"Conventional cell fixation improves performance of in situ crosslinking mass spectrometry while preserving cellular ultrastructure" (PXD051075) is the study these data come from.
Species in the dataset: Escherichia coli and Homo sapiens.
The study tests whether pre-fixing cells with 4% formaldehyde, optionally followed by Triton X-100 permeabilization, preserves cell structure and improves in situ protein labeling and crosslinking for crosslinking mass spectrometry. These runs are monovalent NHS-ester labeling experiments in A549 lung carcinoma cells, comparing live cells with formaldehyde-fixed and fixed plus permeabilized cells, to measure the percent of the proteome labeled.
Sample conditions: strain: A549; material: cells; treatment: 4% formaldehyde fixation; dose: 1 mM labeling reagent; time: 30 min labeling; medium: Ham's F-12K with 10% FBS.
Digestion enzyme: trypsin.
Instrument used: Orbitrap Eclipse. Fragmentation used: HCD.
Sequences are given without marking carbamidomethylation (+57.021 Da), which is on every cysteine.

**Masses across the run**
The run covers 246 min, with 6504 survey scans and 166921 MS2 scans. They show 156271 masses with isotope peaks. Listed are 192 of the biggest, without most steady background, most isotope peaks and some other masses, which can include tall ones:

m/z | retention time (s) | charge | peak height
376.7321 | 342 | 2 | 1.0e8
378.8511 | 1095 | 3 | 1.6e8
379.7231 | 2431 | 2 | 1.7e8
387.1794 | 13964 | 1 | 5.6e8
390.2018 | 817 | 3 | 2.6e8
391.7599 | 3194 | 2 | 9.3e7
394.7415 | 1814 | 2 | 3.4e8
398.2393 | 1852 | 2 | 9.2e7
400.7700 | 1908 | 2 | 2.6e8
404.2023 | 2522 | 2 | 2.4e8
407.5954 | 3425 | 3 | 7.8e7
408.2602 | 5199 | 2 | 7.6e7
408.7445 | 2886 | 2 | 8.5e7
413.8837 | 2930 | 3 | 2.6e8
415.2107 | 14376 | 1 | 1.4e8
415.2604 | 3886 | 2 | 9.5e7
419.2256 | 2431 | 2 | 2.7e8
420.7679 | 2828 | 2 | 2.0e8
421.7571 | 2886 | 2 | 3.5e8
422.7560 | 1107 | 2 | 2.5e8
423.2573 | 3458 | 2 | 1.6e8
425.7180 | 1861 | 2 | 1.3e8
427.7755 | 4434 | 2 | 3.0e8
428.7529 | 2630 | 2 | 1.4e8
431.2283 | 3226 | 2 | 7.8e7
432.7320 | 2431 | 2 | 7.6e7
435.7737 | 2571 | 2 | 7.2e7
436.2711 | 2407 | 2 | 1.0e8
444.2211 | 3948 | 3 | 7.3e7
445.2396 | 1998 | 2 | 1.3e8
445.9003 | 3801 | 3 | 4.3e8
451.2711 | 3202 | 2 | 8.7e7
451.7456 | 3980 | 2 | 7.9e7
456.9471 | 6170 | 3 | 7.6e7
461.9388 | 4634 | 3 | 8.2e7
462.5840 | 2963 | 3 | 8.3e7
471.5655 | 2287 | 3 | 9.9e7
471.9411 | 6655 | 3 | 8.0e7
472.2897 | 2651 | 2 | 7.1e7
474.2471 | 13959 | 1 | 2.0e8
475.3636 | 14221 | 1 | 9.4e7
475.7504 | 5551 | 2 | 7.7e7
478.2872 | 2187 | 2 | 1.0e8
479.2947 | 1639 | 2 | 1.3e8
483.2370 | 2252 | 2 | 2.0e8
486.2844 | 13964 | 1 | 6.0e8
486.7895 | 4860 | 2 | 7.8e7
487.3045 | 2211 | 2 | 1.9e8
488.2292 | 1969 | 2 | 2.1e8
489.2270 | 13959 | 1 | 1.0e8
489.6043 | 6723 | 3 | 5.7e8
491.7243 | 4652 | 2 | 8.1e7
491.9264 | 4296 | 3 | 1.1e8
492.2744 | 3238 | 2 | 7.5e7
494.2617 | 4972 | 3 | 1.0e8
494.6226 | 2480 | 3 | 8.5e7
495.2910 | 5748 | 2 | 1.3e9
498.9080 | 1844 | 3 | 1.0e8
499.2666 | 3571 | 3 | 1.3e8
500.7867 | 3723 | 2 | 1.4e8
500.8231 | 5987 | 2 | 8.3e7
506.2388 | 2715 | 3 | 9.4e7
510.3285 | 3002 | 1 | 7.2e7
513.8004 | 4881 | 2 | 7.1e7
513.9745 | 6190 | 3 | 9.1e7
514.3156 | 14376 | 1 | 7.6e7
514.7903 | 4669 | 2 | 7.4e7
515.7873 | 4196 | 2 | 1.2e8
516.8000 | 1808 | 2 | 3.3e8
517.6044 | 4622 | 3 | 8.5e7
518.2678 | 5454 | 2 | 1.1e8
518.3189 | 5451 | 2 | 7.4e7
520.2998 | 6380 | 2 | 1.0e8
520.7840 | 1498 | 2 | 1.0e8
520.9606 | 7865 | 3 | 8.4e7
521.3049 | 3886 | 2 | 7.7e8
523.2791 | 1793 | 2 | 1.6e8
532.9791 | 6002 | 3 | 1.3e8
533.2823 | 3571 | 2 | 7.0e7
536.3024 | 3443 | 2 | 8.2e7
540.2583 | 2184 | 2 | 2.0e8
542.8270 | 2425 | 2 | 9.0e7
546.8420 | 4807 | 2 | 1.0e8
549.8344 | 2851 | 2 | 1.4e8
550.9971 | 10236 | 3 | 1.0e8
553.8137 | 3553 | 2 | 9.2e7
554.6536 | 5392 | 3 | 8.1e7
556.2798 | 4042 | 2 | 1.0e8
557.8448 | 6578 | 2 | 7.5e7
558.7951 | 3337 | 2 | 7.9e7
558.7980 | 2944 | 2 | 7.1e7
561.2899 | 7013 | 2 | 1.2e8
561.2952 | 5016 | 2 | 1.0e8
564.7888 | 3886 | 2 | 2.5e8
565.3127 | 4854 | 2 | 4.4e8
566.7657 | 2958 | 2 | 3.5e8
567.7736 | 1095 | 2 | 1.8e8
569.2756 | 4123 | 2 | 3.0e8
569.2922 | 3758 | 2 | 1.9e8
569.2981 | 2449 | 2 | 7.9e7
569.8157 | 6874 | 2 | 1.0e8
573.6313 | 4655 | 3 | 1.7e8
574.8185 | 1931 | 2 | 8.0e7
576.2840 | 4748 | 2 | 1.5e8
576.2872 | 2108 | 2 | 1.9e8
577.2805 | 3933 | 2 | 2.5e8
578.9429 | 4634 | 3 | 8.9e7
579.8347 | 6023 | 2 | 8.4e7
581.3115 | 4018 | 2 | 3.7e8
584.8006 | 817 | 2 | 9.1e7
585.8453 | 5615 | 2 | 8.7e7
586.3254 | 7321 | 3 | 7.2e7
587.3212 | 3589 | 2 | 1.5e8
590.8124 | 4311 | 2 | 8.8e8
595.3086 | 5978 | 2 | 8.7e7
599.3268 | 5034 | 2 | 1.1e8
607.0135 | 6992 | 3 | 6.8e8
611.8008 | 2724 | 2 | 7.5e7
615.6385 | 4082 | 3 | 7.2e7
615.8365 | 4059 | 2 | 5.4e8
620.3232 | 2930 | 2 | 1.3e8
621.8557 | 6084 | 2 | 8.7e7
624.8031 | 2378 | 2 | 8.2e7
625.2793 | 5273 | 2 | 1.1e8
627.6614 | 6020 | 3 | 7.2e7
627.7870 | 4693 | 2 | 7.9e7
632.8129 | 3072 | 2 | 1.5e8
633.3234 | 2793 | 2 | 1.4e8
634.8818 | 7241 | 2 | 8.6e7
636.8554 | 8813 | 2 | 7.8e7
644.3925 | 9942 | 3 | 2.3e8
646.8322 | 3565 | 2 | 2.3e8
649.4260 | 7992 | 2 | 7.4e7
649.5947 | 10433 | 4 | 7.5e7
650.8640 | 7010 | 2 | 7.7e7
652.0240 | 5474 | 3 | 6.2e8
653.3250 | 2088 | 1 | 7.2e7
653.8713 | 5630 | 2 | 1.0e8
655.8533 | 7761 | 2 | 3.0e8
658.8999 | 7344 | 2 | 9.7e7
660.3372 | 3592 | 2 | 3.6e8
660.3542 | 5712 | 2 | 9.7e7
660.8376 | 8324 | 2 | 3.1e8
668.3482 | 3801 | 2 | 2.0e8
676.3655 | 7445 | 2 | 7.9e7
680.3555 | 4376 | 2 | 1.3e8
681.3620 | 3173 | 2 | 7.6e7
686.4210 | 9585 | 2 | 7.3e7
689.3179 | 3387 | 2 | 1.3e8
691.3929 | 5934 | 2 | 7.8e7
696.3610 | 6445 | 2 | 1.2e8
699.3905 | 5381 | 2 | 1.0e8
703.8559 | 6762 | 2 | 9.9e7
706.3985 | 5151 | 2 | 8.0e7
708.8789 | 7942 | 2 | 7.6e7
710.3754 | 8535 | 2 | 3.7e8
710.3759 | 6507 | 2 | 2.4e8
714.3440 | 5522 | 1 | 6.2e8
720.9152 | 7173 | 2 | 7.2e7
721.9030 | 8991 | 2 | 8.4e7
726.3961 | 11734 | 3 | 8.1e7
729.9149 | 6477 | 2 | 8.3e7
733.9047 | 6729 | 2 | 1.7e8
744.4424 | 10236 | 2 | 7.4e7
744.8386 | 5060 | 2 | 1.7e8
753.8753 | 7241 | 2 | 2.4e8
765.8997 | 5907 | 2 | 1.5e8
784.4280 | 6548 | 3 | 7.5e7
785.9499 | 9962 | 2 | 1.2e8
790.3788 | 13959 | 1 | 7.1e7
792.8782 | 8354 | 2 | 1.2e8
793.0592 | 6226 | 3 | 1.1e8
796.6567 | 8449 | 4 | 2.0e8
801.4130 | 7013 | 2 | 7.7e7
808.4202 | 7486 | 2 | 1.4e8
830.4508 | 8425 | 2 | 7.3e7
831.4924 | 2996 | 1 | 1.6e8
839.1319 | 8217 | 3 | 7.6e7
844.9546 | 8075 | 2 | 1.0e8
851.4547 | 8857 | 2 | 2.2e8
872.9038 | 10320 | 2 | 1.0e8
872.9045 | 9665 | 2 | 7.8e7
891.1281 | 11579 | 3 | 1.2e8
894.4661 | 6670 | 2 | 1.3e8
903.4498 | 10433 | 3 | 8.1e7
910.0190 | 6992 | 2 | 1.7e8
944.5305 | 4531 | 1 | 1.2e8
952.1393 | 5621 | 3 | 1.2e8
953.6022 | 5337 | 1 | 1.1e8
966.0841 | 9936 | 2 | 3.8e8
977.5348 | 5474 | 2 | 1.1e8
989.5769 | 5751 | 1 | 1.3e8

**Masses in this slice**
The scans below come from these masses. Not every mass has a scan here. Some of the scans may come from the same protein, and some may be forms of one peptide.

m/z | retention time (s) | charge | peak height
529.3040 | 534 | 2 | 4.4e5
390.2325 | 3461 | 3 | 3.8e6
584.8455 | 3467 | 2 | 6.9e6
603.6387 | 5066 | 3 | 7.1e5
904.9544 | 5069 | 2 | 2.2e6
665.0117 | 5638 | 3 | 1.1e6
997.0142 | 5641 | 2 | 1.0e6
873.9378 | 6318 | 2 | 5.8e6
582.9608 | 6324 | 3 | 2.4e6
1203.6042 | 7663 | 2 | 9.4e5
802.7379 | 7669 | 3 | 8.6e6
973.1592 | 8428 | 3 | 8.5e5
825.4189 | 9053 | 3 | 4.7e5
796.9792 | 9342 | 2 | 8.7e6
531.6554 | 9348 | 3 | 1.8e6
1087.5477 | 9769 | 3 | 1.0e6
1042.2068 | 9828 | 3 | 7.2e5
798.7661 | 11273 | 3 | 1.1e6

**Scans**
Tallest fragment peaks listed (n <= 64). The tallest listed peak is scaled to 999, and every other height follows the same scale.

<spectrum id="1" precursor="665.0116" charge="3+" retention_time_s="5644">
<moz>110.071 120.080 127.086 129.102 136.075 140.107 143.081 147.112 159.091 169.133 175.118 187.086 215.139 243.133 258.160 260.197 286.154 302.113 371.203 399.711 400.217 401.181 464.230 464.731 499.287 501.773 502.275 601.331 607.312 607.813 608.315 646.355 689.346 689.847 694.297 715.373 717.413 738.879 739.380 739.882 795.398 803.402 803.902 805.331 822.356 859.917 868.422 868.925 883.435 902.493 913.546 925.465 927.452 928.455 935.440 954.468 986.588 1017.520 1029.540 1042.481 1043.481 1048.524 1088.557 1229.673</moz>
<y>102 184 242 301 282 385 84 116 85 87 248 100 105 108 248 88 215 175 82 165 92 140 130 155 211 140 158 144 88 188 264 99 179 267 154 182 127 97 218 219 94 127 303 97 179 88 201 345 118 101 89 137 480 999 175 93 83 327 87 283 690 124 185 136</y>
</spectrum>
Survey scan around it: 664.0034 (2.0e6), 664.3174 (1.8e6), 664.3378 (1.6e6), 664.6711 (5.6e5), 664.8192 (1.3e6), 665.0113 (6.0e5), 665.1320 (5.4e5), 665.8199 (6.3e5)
Proposed peptide: K[Propionyl]SQVFSTAADGQTQVEIK - 85%; else another sequence or form - 15%
Source protein: Stress-70 protein, mitochondrial (HSPA9, P38646)
Peak assignments: y9 1017.52, y1-H2O 129.10, b4 499.29, y10 1088.56, imm(F) 120.08, b6-H2O 715.37, y6 717.41, y1 147.11, y8 902.49, b5 646.36, b3 400.22, y2 260.20

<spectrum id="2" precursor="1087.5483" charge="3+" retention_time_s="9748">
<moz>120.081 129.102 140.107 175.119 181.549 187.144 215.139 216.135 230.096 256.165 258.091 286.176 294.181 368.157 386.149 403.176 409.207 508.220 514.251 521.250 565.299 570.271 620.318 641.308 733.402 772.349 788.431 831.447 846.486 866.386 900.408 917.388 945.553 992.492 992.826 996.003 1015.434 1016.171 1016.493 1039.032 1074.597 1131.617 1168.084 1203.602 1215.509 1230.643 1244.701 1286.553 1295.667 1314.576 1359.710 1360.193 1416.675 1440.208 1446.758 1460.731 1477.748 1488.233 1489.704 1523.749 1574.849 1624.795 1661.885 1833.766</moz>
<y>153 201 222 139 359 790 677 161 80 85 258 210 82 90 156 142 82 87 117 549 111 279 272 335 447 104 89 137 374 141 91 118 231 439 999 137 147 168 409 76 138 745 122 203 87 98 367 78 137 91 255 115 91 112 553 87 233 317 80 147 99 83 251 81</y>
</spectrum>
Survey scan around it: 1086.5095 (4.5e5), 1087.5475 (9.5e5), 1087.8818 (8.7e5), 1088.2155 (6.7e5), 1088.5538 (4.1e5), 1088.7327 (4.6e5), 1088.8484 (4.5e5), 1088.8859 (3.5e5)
Proposed peptide: TIAPCQK[Propionyl]AMQDAEVSKSDIGEVILVGGMTR - 90%
Source protein: Stress-70 protein, mitochondrial (HSPA9, P38646)
Peak assignments: y27 3+ M+1 992.83, a2 187.14, y11 1131.62, b2 215.14, y14 1446.76, y5 521.25, y7 733.40, y27 3+ 992.49, y8 846.49, y12 1244.70, int(PCQK[Propionyl]A) 641.31, y27 2+ 1488.23, int(PCQK[Propionyl]) 570.27, y6 620.32, int(PC) 258.09, y16 1661.89, y9 945.55, b3 286.18, y23 2+ 1203.60, y28 3+ 1016.17, int(SK) 216.14, int(PCQ) 386.15, y28 2+ 1523.75, y1 175.12, y10 1074.60, y24 2+ 1295.67, y16 2+ 831.45, y22 2+ 1168.08, int(PCQK[Propionyl]AM) 772.35, y15 1574.85, int(K[Propionyl]A) 256.17, int(PC-CO) 230.10

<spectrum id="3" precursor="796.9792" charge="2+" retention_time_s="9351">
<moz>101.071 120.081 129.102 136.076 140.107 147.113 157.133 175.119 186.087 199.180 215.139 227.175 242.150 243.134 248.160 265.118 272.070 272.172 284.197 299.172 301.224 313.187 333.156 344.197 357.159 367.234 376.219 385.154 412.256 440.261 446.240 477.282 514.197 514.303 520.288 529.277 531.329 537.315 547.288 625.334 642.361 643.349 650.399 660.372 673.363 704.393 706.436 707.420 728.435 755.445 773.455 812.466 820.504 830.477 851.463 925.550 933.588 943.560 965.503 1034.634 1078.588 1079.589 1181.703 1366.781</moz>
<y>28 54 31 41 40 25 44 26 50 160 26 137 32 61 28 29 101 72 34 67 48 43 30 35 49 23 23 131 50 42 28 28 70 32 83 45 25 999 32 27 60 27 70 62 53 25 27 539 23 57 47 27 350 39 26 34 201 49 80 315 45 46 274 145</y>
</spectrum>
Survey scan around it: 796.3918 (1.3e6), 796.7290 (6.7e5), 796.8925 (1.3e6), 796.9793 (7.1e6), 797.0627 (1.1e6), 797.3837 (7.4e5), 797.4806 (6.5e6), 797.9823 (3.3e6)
Proposed peptide: LLGQFTLIGIPPAPR - 99%
Source protein: Stress-70 protein, mitochondrial (HSPA9, P38646)
Peak assignments: y5 537.32, y7 707.42, y8 820.50, y10 1034.63, y11 1181.70, y9 933.59, a2 199.18, y13 1366.78, b2 227.18, y5-NH3 520.29, y2 272.17, y6 650.40, int(LGQ) 299.17, b6 660.37, b6-H2O 642.36, b7-H2O 755.45, imm(F) 120.08, b4 412.26, int(GQ) 186.09, b9 943.56, b7 773.46, y4 440.26, b3 284.20, b9-H2O 925.55, int(GQF) 333.16, imm(Q) 101.07, int(LGQF) 446.24, b6-NH3 643.35, int(TL) 215.14, y1 175.12

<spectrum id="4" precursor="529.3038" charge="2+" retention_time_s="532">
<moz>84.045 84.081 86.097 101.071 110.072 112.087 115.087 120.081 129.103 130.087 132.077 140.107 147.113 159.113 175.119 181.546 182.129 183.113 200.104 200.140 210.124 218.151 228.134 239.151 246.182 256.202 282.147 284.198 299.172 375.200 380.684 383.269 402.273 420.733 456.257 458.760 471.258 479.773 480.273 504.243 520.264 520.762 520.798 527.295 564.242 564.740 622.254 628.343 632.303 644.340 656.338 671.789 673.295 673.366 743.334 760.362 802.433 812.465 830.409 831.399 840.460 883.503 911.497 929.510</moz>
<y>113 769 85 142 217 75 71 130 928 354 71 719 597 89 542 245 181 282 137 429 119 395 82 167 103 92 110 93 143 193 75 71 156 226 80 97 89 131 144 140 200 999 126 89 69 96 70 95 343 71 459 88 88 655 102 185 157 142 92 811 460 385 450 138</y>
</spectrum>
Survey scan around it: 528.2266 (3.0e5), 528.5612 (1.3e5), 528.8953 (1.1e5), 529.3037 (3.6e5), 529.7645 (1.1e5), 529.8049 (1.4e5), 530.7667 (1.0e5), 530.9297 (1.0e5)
Proposed peptide: VREAAEK[Propionyl]AK - 90%
Source protein: Stress-70 protein, mitochondrial (HSPA9, P38646)
Peak assignments: y1-H2O 129.10, imm(K-NH3) 84.08, y1 147.11, b7 840.46, b6 656.34, b8 911.50, y2-H2O 200.14, y2 218.15, a8 883.50, y1-NH3 130.09, b7 2+ 420.73, b2-NH3 239.15, y7 802.43, y3 402.27, y8 2+ M+1 480.27, a7 812.47, y8 2+ 479.77, imm(E-H2O) 84.05, a6 628.34, b5 527.30, y8-NH3 2+ 471.26, b4 456.26, imm(R-NH3) 112.09

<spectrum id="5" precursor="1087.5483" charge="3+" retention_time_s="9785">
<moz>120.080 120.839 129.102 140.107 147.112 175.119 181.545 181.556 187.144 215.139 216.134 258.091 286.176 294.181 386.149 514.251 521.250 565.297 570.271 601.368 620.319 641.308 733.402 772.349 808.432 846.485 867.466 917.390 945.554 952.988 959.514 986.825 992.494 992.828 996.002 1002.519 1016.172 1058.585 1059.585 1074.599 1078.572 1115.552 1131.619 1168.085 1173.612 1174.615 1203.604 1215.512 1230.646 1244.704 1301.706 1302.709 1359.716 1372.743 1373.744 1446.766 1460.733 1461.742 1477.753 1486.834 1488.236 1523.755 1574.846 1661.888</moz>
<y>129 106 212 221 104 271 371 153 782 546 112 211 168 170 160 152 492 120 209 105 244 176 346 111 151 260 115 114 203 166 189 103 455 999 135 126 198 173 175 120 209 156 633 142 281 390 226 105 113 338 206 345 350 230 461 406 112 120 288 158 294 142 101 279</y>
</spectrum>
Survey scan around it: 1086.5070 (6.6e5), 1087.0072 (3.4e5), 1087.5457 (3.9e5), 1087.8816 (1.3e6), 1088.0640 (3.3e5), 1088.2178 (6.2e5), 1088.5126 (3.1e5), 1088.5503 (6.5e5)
The same precursor as scan 2. The peaks in common include scan 2's y15, y16, y22 2+, y23 2+, y27 2+, y27 3+, y28 2+ and y28 3+.
Proposed peptide: TIAPCQK[Propionyl]AMQDAEVSKSDIGEVILVGGMTR - 90%
Source protein: Stress-70 protein, mitochondrial (HSPA9, P38646)
Peak assignments: y27 3+ M+1 992.83, a2 187.14, y11 1131.62, b2 215.14, y5 521.25, y27 3+ 992.49, y14 1446.77, y7 733.40, y12 1244.70, y27 2+ 1488.24, y16 1661.89, y1 175.12, y8 846.49, y6 620.32, y23 2+ 1203.60, int(PC) 258.09, int(PCQK[Propionyl]) 570.27, y9 945.55, y28 3+ 1016.17, int(PCQK[Propionyl]A) 641.31, b3 286.18, int(PCQ) 386.15, y22 2+ 1168.09, y28 2+ 1523.76, y10 1074.60, int(SK) 216.13, int(PCQK[Propionyl]AM) 772.35, y15 1574.85

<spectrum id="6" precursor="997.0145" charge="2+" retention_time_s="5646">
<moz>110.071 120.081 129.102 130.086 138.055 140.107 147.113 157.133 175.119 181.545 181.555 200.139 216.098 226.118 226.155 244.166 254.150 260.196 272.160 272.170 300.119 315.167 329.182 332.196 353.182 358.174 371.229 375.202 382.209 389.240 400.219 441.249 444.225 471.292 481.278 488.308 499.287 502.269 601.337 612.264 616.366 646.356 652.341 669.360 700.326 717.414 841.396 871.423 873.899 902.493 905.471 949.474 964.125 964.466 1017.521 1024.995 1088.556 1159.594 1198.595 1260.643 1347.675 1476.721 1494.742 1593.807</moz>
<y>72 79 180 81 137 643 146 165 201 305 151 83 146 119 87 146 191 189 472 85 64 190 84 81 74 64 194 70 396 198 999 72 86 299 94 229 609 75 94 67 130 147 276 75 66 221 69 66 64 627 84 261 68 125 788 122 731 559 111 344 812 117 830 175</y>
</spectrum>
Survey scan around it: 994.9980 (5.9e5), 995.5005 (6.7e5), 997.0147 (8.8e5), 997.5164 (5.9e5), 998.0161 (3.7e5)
Same neutral mass as scan 1, in a different charge state and at about the same time. Shared peaks include that scan's b4, b5, y1, y2, y6, y8, y9 and y10.
Proposed peptide: K[Propionyl]SQVFSTAADGQTQVEIK - 90%
Source protein: Stress-70 protein, mitochondrial (HSPA9, P38646)
Peak assignments: b3 400.22, y14 1494.74, y13 1347.68, y9 1017.52, y10 1088.56, y8 902.49, b4 499.29, y11 1159.59, b2 272.16, b3-H2O 382.21, y12 1260.64, a4 471.29, y4 488.31, y6 717.41, y3 389.24, y3-H2O 371.23, b2-H2O 254.15, int(SQV) 315.17, y2 260.20, y1-H2O 129.10, y15 1593.81, a1 157.13, b5 646.36, a2 244.17, y1 147.11, int(SQ) 216.10, y5 616.37, y14-H2O 1476.72, b4-H2O 481.28, b8 905.47, int(TQV) 329.18, y1-NH3 130.09, imm(F) 120.08, int(QVF) 375.20, int(QTQ) 358.17

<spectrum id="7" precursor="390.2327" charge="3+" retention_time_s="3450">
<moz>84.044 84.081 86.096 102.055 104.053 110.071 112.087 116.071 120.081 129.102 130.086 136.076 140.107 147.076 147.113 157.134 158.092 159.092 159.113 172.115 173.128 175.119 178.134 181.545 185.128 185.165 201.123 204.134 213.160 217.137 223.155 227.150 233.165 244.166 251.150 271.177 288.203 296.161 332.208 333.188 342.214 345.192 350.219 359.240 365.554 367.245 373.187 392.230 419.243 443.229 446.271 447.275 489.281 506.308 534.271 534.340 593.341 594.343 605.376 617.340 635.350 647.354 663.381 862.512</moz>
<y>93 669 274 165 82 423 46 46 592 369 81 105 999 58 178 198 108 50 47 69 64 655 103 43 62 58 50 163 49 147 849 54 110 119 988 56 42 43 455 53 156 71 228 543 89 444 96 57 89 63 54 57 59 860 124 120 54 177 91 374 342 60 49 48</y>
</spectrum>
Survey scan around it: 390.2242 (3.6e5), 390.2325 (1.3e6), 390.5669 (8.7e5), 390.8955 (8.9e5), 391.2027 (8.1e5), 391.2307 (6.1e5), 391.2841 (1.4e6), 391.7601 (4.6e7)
Proposed peptide: HIVK[Propionyl]EFK[Propionyl]R - 90%
Source protein: Stress-70 protein, mitochondrial (HSPA9, P38646)
Peak assignments: b2 251.15, y3 506.31, a2 223.16, y1 175.12, imm(F) 120.08, y2 359.24, b3-H2O 332.21, imm(H) 110.07, y4-H2O 617.34, y4 635.35, imm(L/I) 86.10, b3 350.22, imm(E) 102.06, y2-NH3 342.21, b4 534.34, y1-NH3 158.09, imm(E-H2O) 84.04, y3-NH3 489.28, int(IV-CO) 185.17, int(IV) 213.16, b5 663.38, imm(R-NH3) 112.09

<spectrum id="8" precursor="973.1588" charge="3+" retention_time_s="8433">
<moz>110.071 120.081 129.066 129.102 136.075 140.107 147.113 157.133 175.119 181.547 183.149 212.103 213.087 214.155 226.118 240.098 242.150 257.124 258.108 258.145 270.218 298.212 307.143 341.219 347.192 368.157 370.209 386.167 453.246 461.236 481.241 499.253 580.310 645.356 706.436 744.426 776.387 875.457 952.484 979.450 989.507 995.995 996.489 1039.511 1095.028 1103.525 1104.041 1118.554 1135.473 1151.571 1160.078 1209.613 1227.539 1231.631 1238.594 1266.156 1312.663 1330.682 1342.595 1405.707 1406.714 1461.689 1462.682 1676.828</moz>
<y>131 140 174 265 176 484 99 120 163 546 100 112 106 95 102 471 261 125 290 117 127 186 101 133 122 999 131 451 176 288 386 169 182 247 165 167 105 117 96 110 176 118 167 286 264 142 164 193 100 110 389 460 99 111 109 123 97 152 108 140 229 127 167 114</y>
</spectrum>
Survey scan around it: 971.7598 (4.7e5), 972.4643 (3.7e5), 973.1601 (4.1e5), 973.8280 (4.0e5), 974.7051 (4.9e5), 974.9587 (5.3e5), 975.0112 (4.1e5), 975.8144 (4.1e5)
Proposed peptide: EQQIVIQSSGGLSKDDIENMVK[Propionyl]NAEK as its M+1 isotope - 90%
Source protein: Stress-70 protein, mitochondrial (HSPA9, P38646)
Peak assignments: b3-H2O 368.16, b2-H2O 240.10, y22 2+ 1209.61, b3 386.17, y21 2+ 1160.08, b4-H2O 481.24, b2 258.11, y4 461.24, y19 2+ 1039.51, y1-H2O 129.10, y20-NH3 2+ 1095.03, int(QI) 242.15, y5 645.36, y9 1118.55, b5-H2O 580.31, y8 989.51, b4 499.25, y6 744.43, y12 M+1 1462.68, b9-NH3 996.49, y20 2+ 1103.53, int(QIV) 341.22, int(QQI) 370.21, y12 1461.69, int(QQ) 257.12, y23 2+ 1266.16, y3 347.19, y18 2+ 996.00, y2-H2O 258.15, y7 875.46, y14 1676.83, y10 1231.63, y21-NH3 2+ 1151.57, y1 147.11, b24-NH3 2+ 1312.66, y17 2+ 952.48, int(QI-CO) 214.16

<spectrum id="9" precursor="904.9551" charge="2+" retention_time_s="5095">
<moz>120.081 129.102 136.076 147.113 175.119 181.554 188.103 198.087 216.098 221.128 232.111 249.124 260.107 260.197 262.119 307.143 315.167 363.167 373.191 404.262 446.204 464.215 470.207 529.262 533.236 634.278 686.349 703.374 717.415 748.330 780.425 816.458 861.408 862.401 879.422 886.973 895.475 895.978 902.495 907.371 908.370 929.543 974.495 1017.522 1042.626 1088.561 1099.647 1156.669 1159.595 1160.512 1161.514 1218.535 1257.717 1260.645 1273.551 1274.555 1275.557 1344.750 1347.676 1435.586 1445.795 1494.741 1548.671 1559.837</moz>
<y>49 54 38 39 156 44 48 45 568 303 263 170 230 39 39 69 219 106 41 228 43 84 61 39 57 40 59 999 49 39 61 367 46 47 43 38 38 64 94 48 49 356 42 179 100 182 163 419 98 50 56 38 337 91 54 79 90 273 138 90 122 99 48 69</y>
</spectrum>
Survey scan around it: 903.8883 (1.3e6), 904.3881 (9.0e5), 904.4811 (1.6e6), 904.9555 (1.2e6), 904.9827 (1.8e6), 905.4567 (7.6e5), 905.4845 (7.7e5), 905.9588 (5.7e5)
Compared with scan 1, this peptide measures about 184.12 Da lighter. The peaks in common include scan 1's y1, y2, y6, y8, y9 and y10. Shifted by that mass: that scan's b3 to 216.10 (b2 here), b4 to 315.17 (b3 here).
Proposed peptide: SQVFSTAADGQTQVEIK - 99%
Source protein: Stress-70 protein, mitochondrial (HSPA9, P38646)
Peak assignments: b2 216.10, b3 315.17, y10 1088.56, y9 1017.52, y13 1347.68, y14 1494.74, y11 1159.60, y8 902.50, y12 1260.65, y1-H2O 129.10, y6 717.42, imm(F) 120.08, a2 188.10, b2-H2O 198.09, y2 260.20, y1 147.11

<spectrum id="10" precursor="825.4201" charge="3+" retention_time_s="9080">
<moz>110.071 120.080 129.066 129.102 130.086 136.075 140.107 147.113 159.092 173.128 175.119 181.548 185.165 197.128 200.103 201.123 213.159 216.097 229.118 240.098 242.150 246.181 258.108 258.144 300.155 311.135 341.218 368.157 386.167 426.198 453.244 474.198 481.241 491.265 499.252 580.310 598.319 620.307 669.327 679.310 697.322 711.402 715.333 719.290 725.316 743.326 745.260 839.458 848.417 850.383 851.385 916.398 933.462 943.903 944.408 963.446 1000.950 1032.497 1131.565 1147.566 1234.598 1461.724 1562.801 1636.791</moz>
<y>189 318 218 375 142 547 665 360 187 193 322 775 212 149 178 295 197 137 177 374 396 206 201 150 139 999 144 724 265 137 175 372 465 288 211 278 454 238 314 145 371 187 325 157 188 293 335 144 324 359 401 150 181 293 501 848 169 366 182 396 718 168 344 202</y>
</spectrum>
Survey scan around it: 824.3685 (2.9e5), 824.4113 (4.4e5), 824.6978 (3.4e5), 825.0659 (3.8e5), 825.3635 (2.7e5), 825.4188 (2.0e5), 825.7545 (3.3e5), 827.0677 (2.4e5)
Proposed peptide: EQQIVIQSSGGLSK[Propionyl]DDIENMVK - 90%
Source protein: Stress-70 protein, mitochondrial (HSPA9, P38646)
Peak assignments: y8 963.45, b3-H2O 368.16, y10 1234.60, b4-H2O 481.24, b5 598.32, y9 1147.57, y1-H2O 129.10, b2-H2O 240.10, int(ENMV) 474.20, y1 147.11, y7 848.42, y4 491.27, b5-H2O 580.31, b3 386.17, y5 620.31, b4 499.25, y2 246.18, b2 258.11, b6 711.40, y13 1461.72, int(GLS) 258.14, b7 839.46, int(QIV) 341.22, y1-NH3 130.09

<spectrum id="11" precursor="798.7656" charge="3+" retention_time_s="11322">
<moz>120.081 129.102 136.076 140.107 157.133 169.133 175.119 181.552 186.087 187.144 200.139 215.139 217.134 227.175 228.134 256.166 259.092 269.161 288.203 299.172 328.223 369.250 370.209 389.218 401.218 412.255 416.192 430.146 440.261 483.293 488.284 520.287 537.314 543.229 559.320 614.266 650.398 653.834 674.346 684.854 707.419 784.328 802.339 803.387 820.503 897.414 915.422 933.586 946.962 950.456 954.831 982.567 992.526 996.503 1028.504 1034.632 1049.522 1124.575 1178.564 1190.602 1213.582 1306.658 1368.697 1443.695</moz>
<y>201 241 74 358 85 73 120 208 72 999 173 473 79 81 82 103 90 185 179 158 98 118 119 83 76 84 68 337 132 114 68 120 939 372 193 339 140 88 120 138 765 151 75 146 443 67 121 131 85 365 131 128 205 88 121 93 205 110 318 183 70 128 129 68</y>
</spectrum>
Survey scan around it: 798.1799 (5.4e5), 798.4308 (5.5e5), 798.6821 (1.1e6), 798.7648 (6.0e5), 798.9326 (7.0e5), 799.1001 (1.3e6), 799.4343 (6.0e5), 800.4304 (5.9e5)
Against scan 3, this peptide measures about 801.33 Da heavier. Recurring here: scan 3's y1, y4, y5, y6, y7, y8, y9 and y10. Shifted by that mass: scan 3's b2 to 1028.50 (b9 here), b4 to 1213.58 (b11 here).
Proposed peptide: EMAGDNK[Propionyl]LLGQFTLIGIPPAPR - 85%; else another sequence or form - 15%
Source protein: Stress-70 protein, mitochondrial (HSPA9, P38646)
Peak assignments: y5 537.31, y7 707.42, y8 820.50, imm(F) 120.08, y5 2+ 269.16, int(LGQ) 299.17, b7-H2O 784.33, y6 650.40, y4 440.26, y9 933.59, b8 915.42, b9 1028.50, y5-NH3 520.29, y1 175.12, int(TLI) 328.22, y10 1034.63, int(NK[Propionyl]L) 412.26, b7 802.34, b11 1213.58, b13-H2O 1443.70, b8-H2O 897.41

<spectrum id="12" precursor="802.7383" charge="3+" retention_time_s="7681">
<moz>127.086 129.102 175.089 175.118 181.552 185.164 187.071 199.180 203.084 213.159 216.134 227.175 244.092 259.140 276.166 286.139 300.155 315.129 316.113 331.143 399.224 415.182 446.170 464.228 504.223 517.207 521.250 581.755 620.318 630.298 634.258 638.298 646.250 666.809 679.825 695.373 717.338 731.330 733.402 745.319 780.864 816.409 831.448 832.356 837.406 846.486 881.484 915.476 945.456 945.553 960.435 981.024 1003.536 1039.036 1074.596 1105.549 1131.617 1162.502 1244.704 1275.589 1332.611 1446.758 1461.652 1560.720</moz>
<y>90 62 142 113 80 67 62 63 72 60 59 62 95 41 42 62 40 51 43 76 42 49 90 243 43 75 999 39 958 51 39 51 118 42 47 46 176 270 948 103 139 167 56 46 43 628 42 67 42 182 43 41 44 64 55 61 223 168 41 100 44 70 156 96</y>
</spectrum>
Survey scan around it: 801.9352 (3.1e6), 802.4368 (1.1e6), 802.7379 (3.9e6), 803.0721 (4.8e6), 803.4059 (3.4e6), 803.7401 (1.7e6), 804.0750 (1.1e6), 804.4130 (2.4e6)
Relative to scan 2, this peptide measures about 854.43 Da lighter. Shared peaks include scan 2's y7, y8, y9, y10, y11, y12, y14 and y16 2+.
Proposed peptide: AMQDAEVSKSDIGEVILVGGMTR - 99%
Source protein: Stress-70 protein, mitochondrial (HSPA9, P38646)
Peak assignments: y5 521.25, y6 620.32, y7 733.40, y8 846.49, b14 2+ 731.33, y4 464.23, y11 1131.62, y9 945.55, b11 1162.50, b14 1461.65, a2 175.09, b15 2+ 780.86, b6 646.25, y1 175.12, b7 745.32, b12 1275.59, b15 1560.72, int(QD) 244.09, b4 446.17, b3 331.14, b5 517.21, b2 203.08, y14 1446.76, int(VI-CO) 185.16, int(IL-CO) 199.18, int(DA) 187.07, int(IL) 227.18, int(DIG) 286.14, int(VI) 213.16, int(SK) 216.13, y16 2+ 831.45, y10 1074.60, b12 2+ 638.30, int(QDA) 315.13, int(DAEV) 415.18, b8 832.36, b13 1332.61, int(DAE) 316.11, y5-NH3 504.22, b16 2+ 837.41, y2 276.17, b13 2+ 666.81, int(IGEV) 399.22, y2-NH3 259.14, y19 2+ 981.02, y12 1244.70, int(AEV) 300.16, b11 2+ 581.76

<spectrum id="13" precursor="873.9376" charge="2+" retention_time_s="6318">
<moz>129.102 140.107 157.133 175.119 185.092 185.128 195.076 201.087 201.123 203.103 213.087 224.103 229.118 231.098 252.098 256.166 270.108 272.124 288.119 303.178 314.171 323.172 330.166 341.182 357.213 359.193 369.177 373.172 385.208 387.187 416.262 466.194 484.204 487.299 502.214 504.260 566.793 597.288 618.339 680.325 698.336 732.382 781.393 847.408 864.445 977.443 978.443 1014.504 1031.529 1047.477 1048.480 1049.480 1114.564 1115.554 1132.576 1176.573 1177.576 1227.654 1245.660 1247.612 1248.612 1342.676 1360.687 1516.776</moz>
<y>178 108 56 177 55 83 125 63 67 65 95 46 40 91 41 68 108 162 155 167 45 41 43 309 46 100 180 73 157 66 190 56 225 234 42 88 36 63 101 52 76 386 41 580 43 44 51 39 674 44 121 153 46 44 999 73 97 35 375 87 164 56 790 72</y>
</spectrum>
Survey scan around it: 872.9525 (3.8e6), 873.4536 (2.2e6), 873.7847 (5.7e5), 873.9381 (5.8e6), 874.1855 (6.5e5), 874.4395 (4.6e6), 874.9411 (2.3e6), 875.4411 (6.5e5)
Proposed peptide: ETGVDLTK[Propionyl]DNMALQR - 90%
Source protein: Stress-70 protein, mitochondrial (HSPA9, P38646)
Peak assignments: y9 1132.58, y11 1360.69, y8 1031.53, y7 847.41, y6 732.38, y10 1245.66, y4 487.30, b5-H2O 484.20, y3 416.26, b4-H2O 369.18, y1 175.12, y2 303.18, int(GVD) 272.12, int(GVDL) 385.21, b3 288.12, b3-H2O 270.11, y5 618.34, a4 359.19, b2-H2O 213.09, b2 231.10, int(AL) 185.13, b7-H2O 698.34, int(TGVD) 373.17, y13 1516.78, int(DL-CO) 201.12, b4 387.19, a2 203.10, b6-H2O 597.29, y11-H2O 1342.68, int(AL-CO) 157.13, y9-H2O 1114.56, y9-NH3 1115.55, int(DLT) 330.17, b5 502.21, int(DL) 229.12, y8-NH3 1014.50, y9 2+ 566.79, y10-H2O 1227.65

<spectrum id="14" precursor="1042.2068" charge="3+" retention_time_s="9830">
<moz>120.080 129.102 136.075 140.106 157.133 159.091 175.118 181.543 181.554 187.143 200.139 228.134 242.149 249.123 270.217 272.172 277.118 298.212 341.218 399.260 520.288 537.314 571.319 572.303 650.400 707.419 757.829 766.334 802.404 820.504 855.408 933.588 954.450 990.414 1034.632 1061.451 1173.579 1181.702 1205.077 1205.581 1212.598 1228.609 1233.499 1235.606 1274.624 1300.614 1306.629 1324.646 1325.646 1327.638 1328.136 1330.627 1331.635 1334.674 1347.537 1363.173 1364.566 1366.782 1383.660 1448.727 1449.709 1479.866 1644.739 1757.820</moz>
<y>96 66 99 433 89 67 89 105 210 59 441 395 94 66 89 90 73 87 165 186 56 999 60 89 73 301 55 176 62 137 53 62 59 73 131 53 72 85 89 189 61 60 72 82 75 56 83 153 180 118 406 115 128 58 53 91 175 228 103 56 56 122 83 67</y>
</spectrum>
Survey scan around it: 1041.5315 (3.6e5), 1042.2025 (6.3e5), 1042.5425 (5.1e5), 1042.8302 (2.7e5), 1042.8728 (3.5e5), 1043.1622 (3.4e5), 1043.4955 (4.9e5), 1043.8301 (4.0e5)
Proposed peptide: VCQGEREMAGDNK[Propionyl]LLGQFTLIGIPPAPR as its M+1 isotope - 90%
Source protein: Stress-70 protein, mitochondrial (HSPA9, P38646)
Peak assignments: y5 537.31, y7 707.42, y13 1366.78, b13 2+ 766.33, y8 820.50, y10 1034.63, y14 1479.87, imm(F) 120.08, y2 272.17, y1 175.12, y11 1181.70, b14 1644.74, y6 650.40, b8 990.41, b11 1233.50, b15 1757.82, y9 933.59, b22-H2O 2+ 1228.61, y5-NH3 520.29, b13-NH3 2+ 757.83, b9 1061.45, b12 1347.54

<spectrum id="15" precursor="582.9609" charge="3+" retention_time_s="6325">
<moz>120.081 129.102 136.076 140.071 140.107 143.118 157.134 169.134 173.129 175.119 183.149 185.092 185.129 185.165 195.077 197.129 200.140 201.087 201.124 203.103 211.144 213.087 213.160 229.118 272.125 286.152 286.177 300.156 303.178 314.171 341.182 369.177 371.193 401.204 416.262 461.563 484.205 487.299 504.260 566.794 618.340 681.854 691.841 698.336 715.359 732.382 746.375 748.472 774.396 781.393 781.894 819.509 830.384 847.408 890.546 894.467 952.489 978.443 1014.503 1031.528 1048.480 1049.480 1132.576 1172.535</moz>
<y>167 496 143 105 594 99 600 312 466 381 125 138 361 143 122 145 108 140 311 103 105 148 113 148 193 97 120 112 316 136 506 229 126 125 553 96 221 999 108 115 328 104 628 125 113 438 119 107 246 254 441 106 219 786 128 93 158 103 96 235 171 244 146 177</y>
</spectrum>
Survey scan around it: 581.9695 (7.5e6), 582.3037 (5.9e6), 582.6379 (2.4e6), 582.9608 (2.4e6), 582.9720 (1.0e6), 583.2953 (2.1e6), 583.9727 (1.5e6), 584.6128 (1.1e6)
The same neutral mass as scan 13, in a different charge state and at about the same time. Shared peaks include scan 13's y3, y4, y5, y6, y7, y8, y9 and y9 2+.
Proposed peptide: ETGVDLTK[Propionyl]DNMALQR - 90%
Source protein: Stress-70 protein, mitochondrial (HSPA9, P38646)
Peak assignments: y4 487.30, y7 847.41, y3 416.26, y6 732.38, y1 175.12, y5 618.34, y2 303.18, y8 1031.53, b4-H2O 369.18, b5-H2O 484.21, y7-NH3 830.38, int(GVD) 272.13, b2-H2O 213.09, y9 1132.58, int(TK[Propionyl]D) 401.20, b7-H2O 698.34, y9 2+ 566.79, y6-NH3 715.36, a2 203.10, y2-NH3 286.15, y8-NH3 1014.50

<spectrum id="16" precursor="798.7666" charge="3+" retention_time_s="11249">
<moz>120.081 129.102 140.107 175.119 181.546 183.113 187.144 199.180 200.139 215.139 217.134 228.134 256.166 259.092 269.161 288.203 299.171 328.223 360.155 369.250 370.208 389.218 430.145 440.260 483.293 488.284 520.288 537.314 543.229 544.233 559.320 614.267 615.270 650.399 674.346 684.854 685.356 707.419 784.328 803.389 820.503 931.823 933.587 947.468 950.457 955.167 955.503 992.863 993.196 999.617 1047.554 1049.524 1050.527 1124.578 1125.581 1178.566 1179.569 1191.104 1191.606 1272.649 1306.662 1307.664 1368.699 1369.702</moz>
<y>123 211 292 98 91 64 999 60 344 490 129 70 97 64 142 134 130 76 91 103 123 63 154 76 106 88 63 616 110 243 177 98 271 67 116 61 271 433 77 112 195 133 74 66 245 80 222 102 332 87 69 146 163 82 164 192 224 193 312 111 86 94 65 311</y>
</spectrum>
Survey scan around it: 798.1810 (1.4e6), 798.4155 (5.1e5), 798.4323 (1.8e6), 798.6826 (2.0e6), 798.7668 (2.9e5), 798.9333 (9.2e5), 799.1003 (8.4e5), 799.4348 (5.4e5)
Proposed peptide: EMAGDNK[Propionyl]LLGQFTLIGIPPAPR - 40%; else another sequence or form - 60%
Source protein: Stress-70 protein, mitochondrial (HSPA9, P38646), if the peptide is right
Peak assignments: y5 537.31, y7 707.42, y8 820.50, y5 2+ 269.16, imm(F) 120.08, y1 175.12, b7-H2O 784.33, y4 440.26, y9 933.59, y6 650.40, y5-NH3 520.29

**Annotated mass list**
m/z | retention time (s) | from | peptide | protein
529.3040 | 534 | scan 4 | VREAAEK[Propionyl]AK | HSPA9
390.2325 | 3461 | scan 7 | HIVK[Propionyl]EFK[Propionyl]R | HSPA9
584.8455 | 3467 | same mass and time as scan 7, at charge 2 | HIVK[Propionyl]EFK[Propionyl]R | HSPA9
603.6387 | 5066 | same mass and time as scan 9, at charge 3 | SQVFSTAADGQTQVEIK | HSPA9
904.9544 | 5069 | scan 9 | SQVFSTAADGQTQVEIK | HSPA9
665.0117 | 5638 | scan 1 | K[Propionyl]SQVFSTAADGQTQVEIK | HSPA9
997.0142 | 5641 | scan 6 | K[Propionyl]SQVFSTAADGQTQVEIK | HSPA9
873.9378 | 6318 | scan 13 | ETGVDLTK[Propionyl]DNMALQR | HSPA9
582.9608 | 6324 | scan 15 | ETGVDLTK[Propionyl]DNMALQR | HSPA9
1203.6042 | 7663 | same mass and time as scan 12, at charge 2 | AMQDAEVSKSDIGEVILVGGMTR | HSPA9
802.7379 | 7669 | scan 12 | AMQDAEVSKSDIGEVILVGGMTR | HSPA9
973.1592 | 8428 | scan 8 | EQQIVIQSSGGLSKDDIENMVK[Propionyl]NAEK as its M+1 isotope | HSPA9
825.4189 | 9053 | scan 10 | EQQIVIQSSGGLSK[Propionyl]DDIENMVK | HSPA9
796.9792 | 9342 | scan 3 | LLGQFTLIGIPPAPR | HSPA9
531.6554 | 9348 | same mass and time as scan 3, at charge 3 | LLGQFTLIGIPPAPR | HSPA9
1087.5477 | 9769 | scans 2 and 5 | TIAPCQK[Propionyl]AMQDAEVSKSDIGEVILVGGMTR | HSPA9
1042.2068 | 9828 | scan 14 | VCQGEREMAGDNK[Propionyl]LLGQFTLIGIPPAPR as its M+1 isotope | HSPA9
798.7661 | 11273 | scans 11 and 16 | EMAGDNK[Propionyl]LLGQFTLIGIPPAPR | HSPA9

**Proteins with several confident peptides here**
- Scans 1, 2, 3, 4, 5, 6, 7, 8, 9, 10, 11, 12, 13, 14 and 15: 12 peptides of Stress-70 protein, mitochondrial (HSPA9, P38646). These scans cover residues 285-316, 362-391, 468-513 and 542-567 of its 679 residues. Scan 16 may belong here too.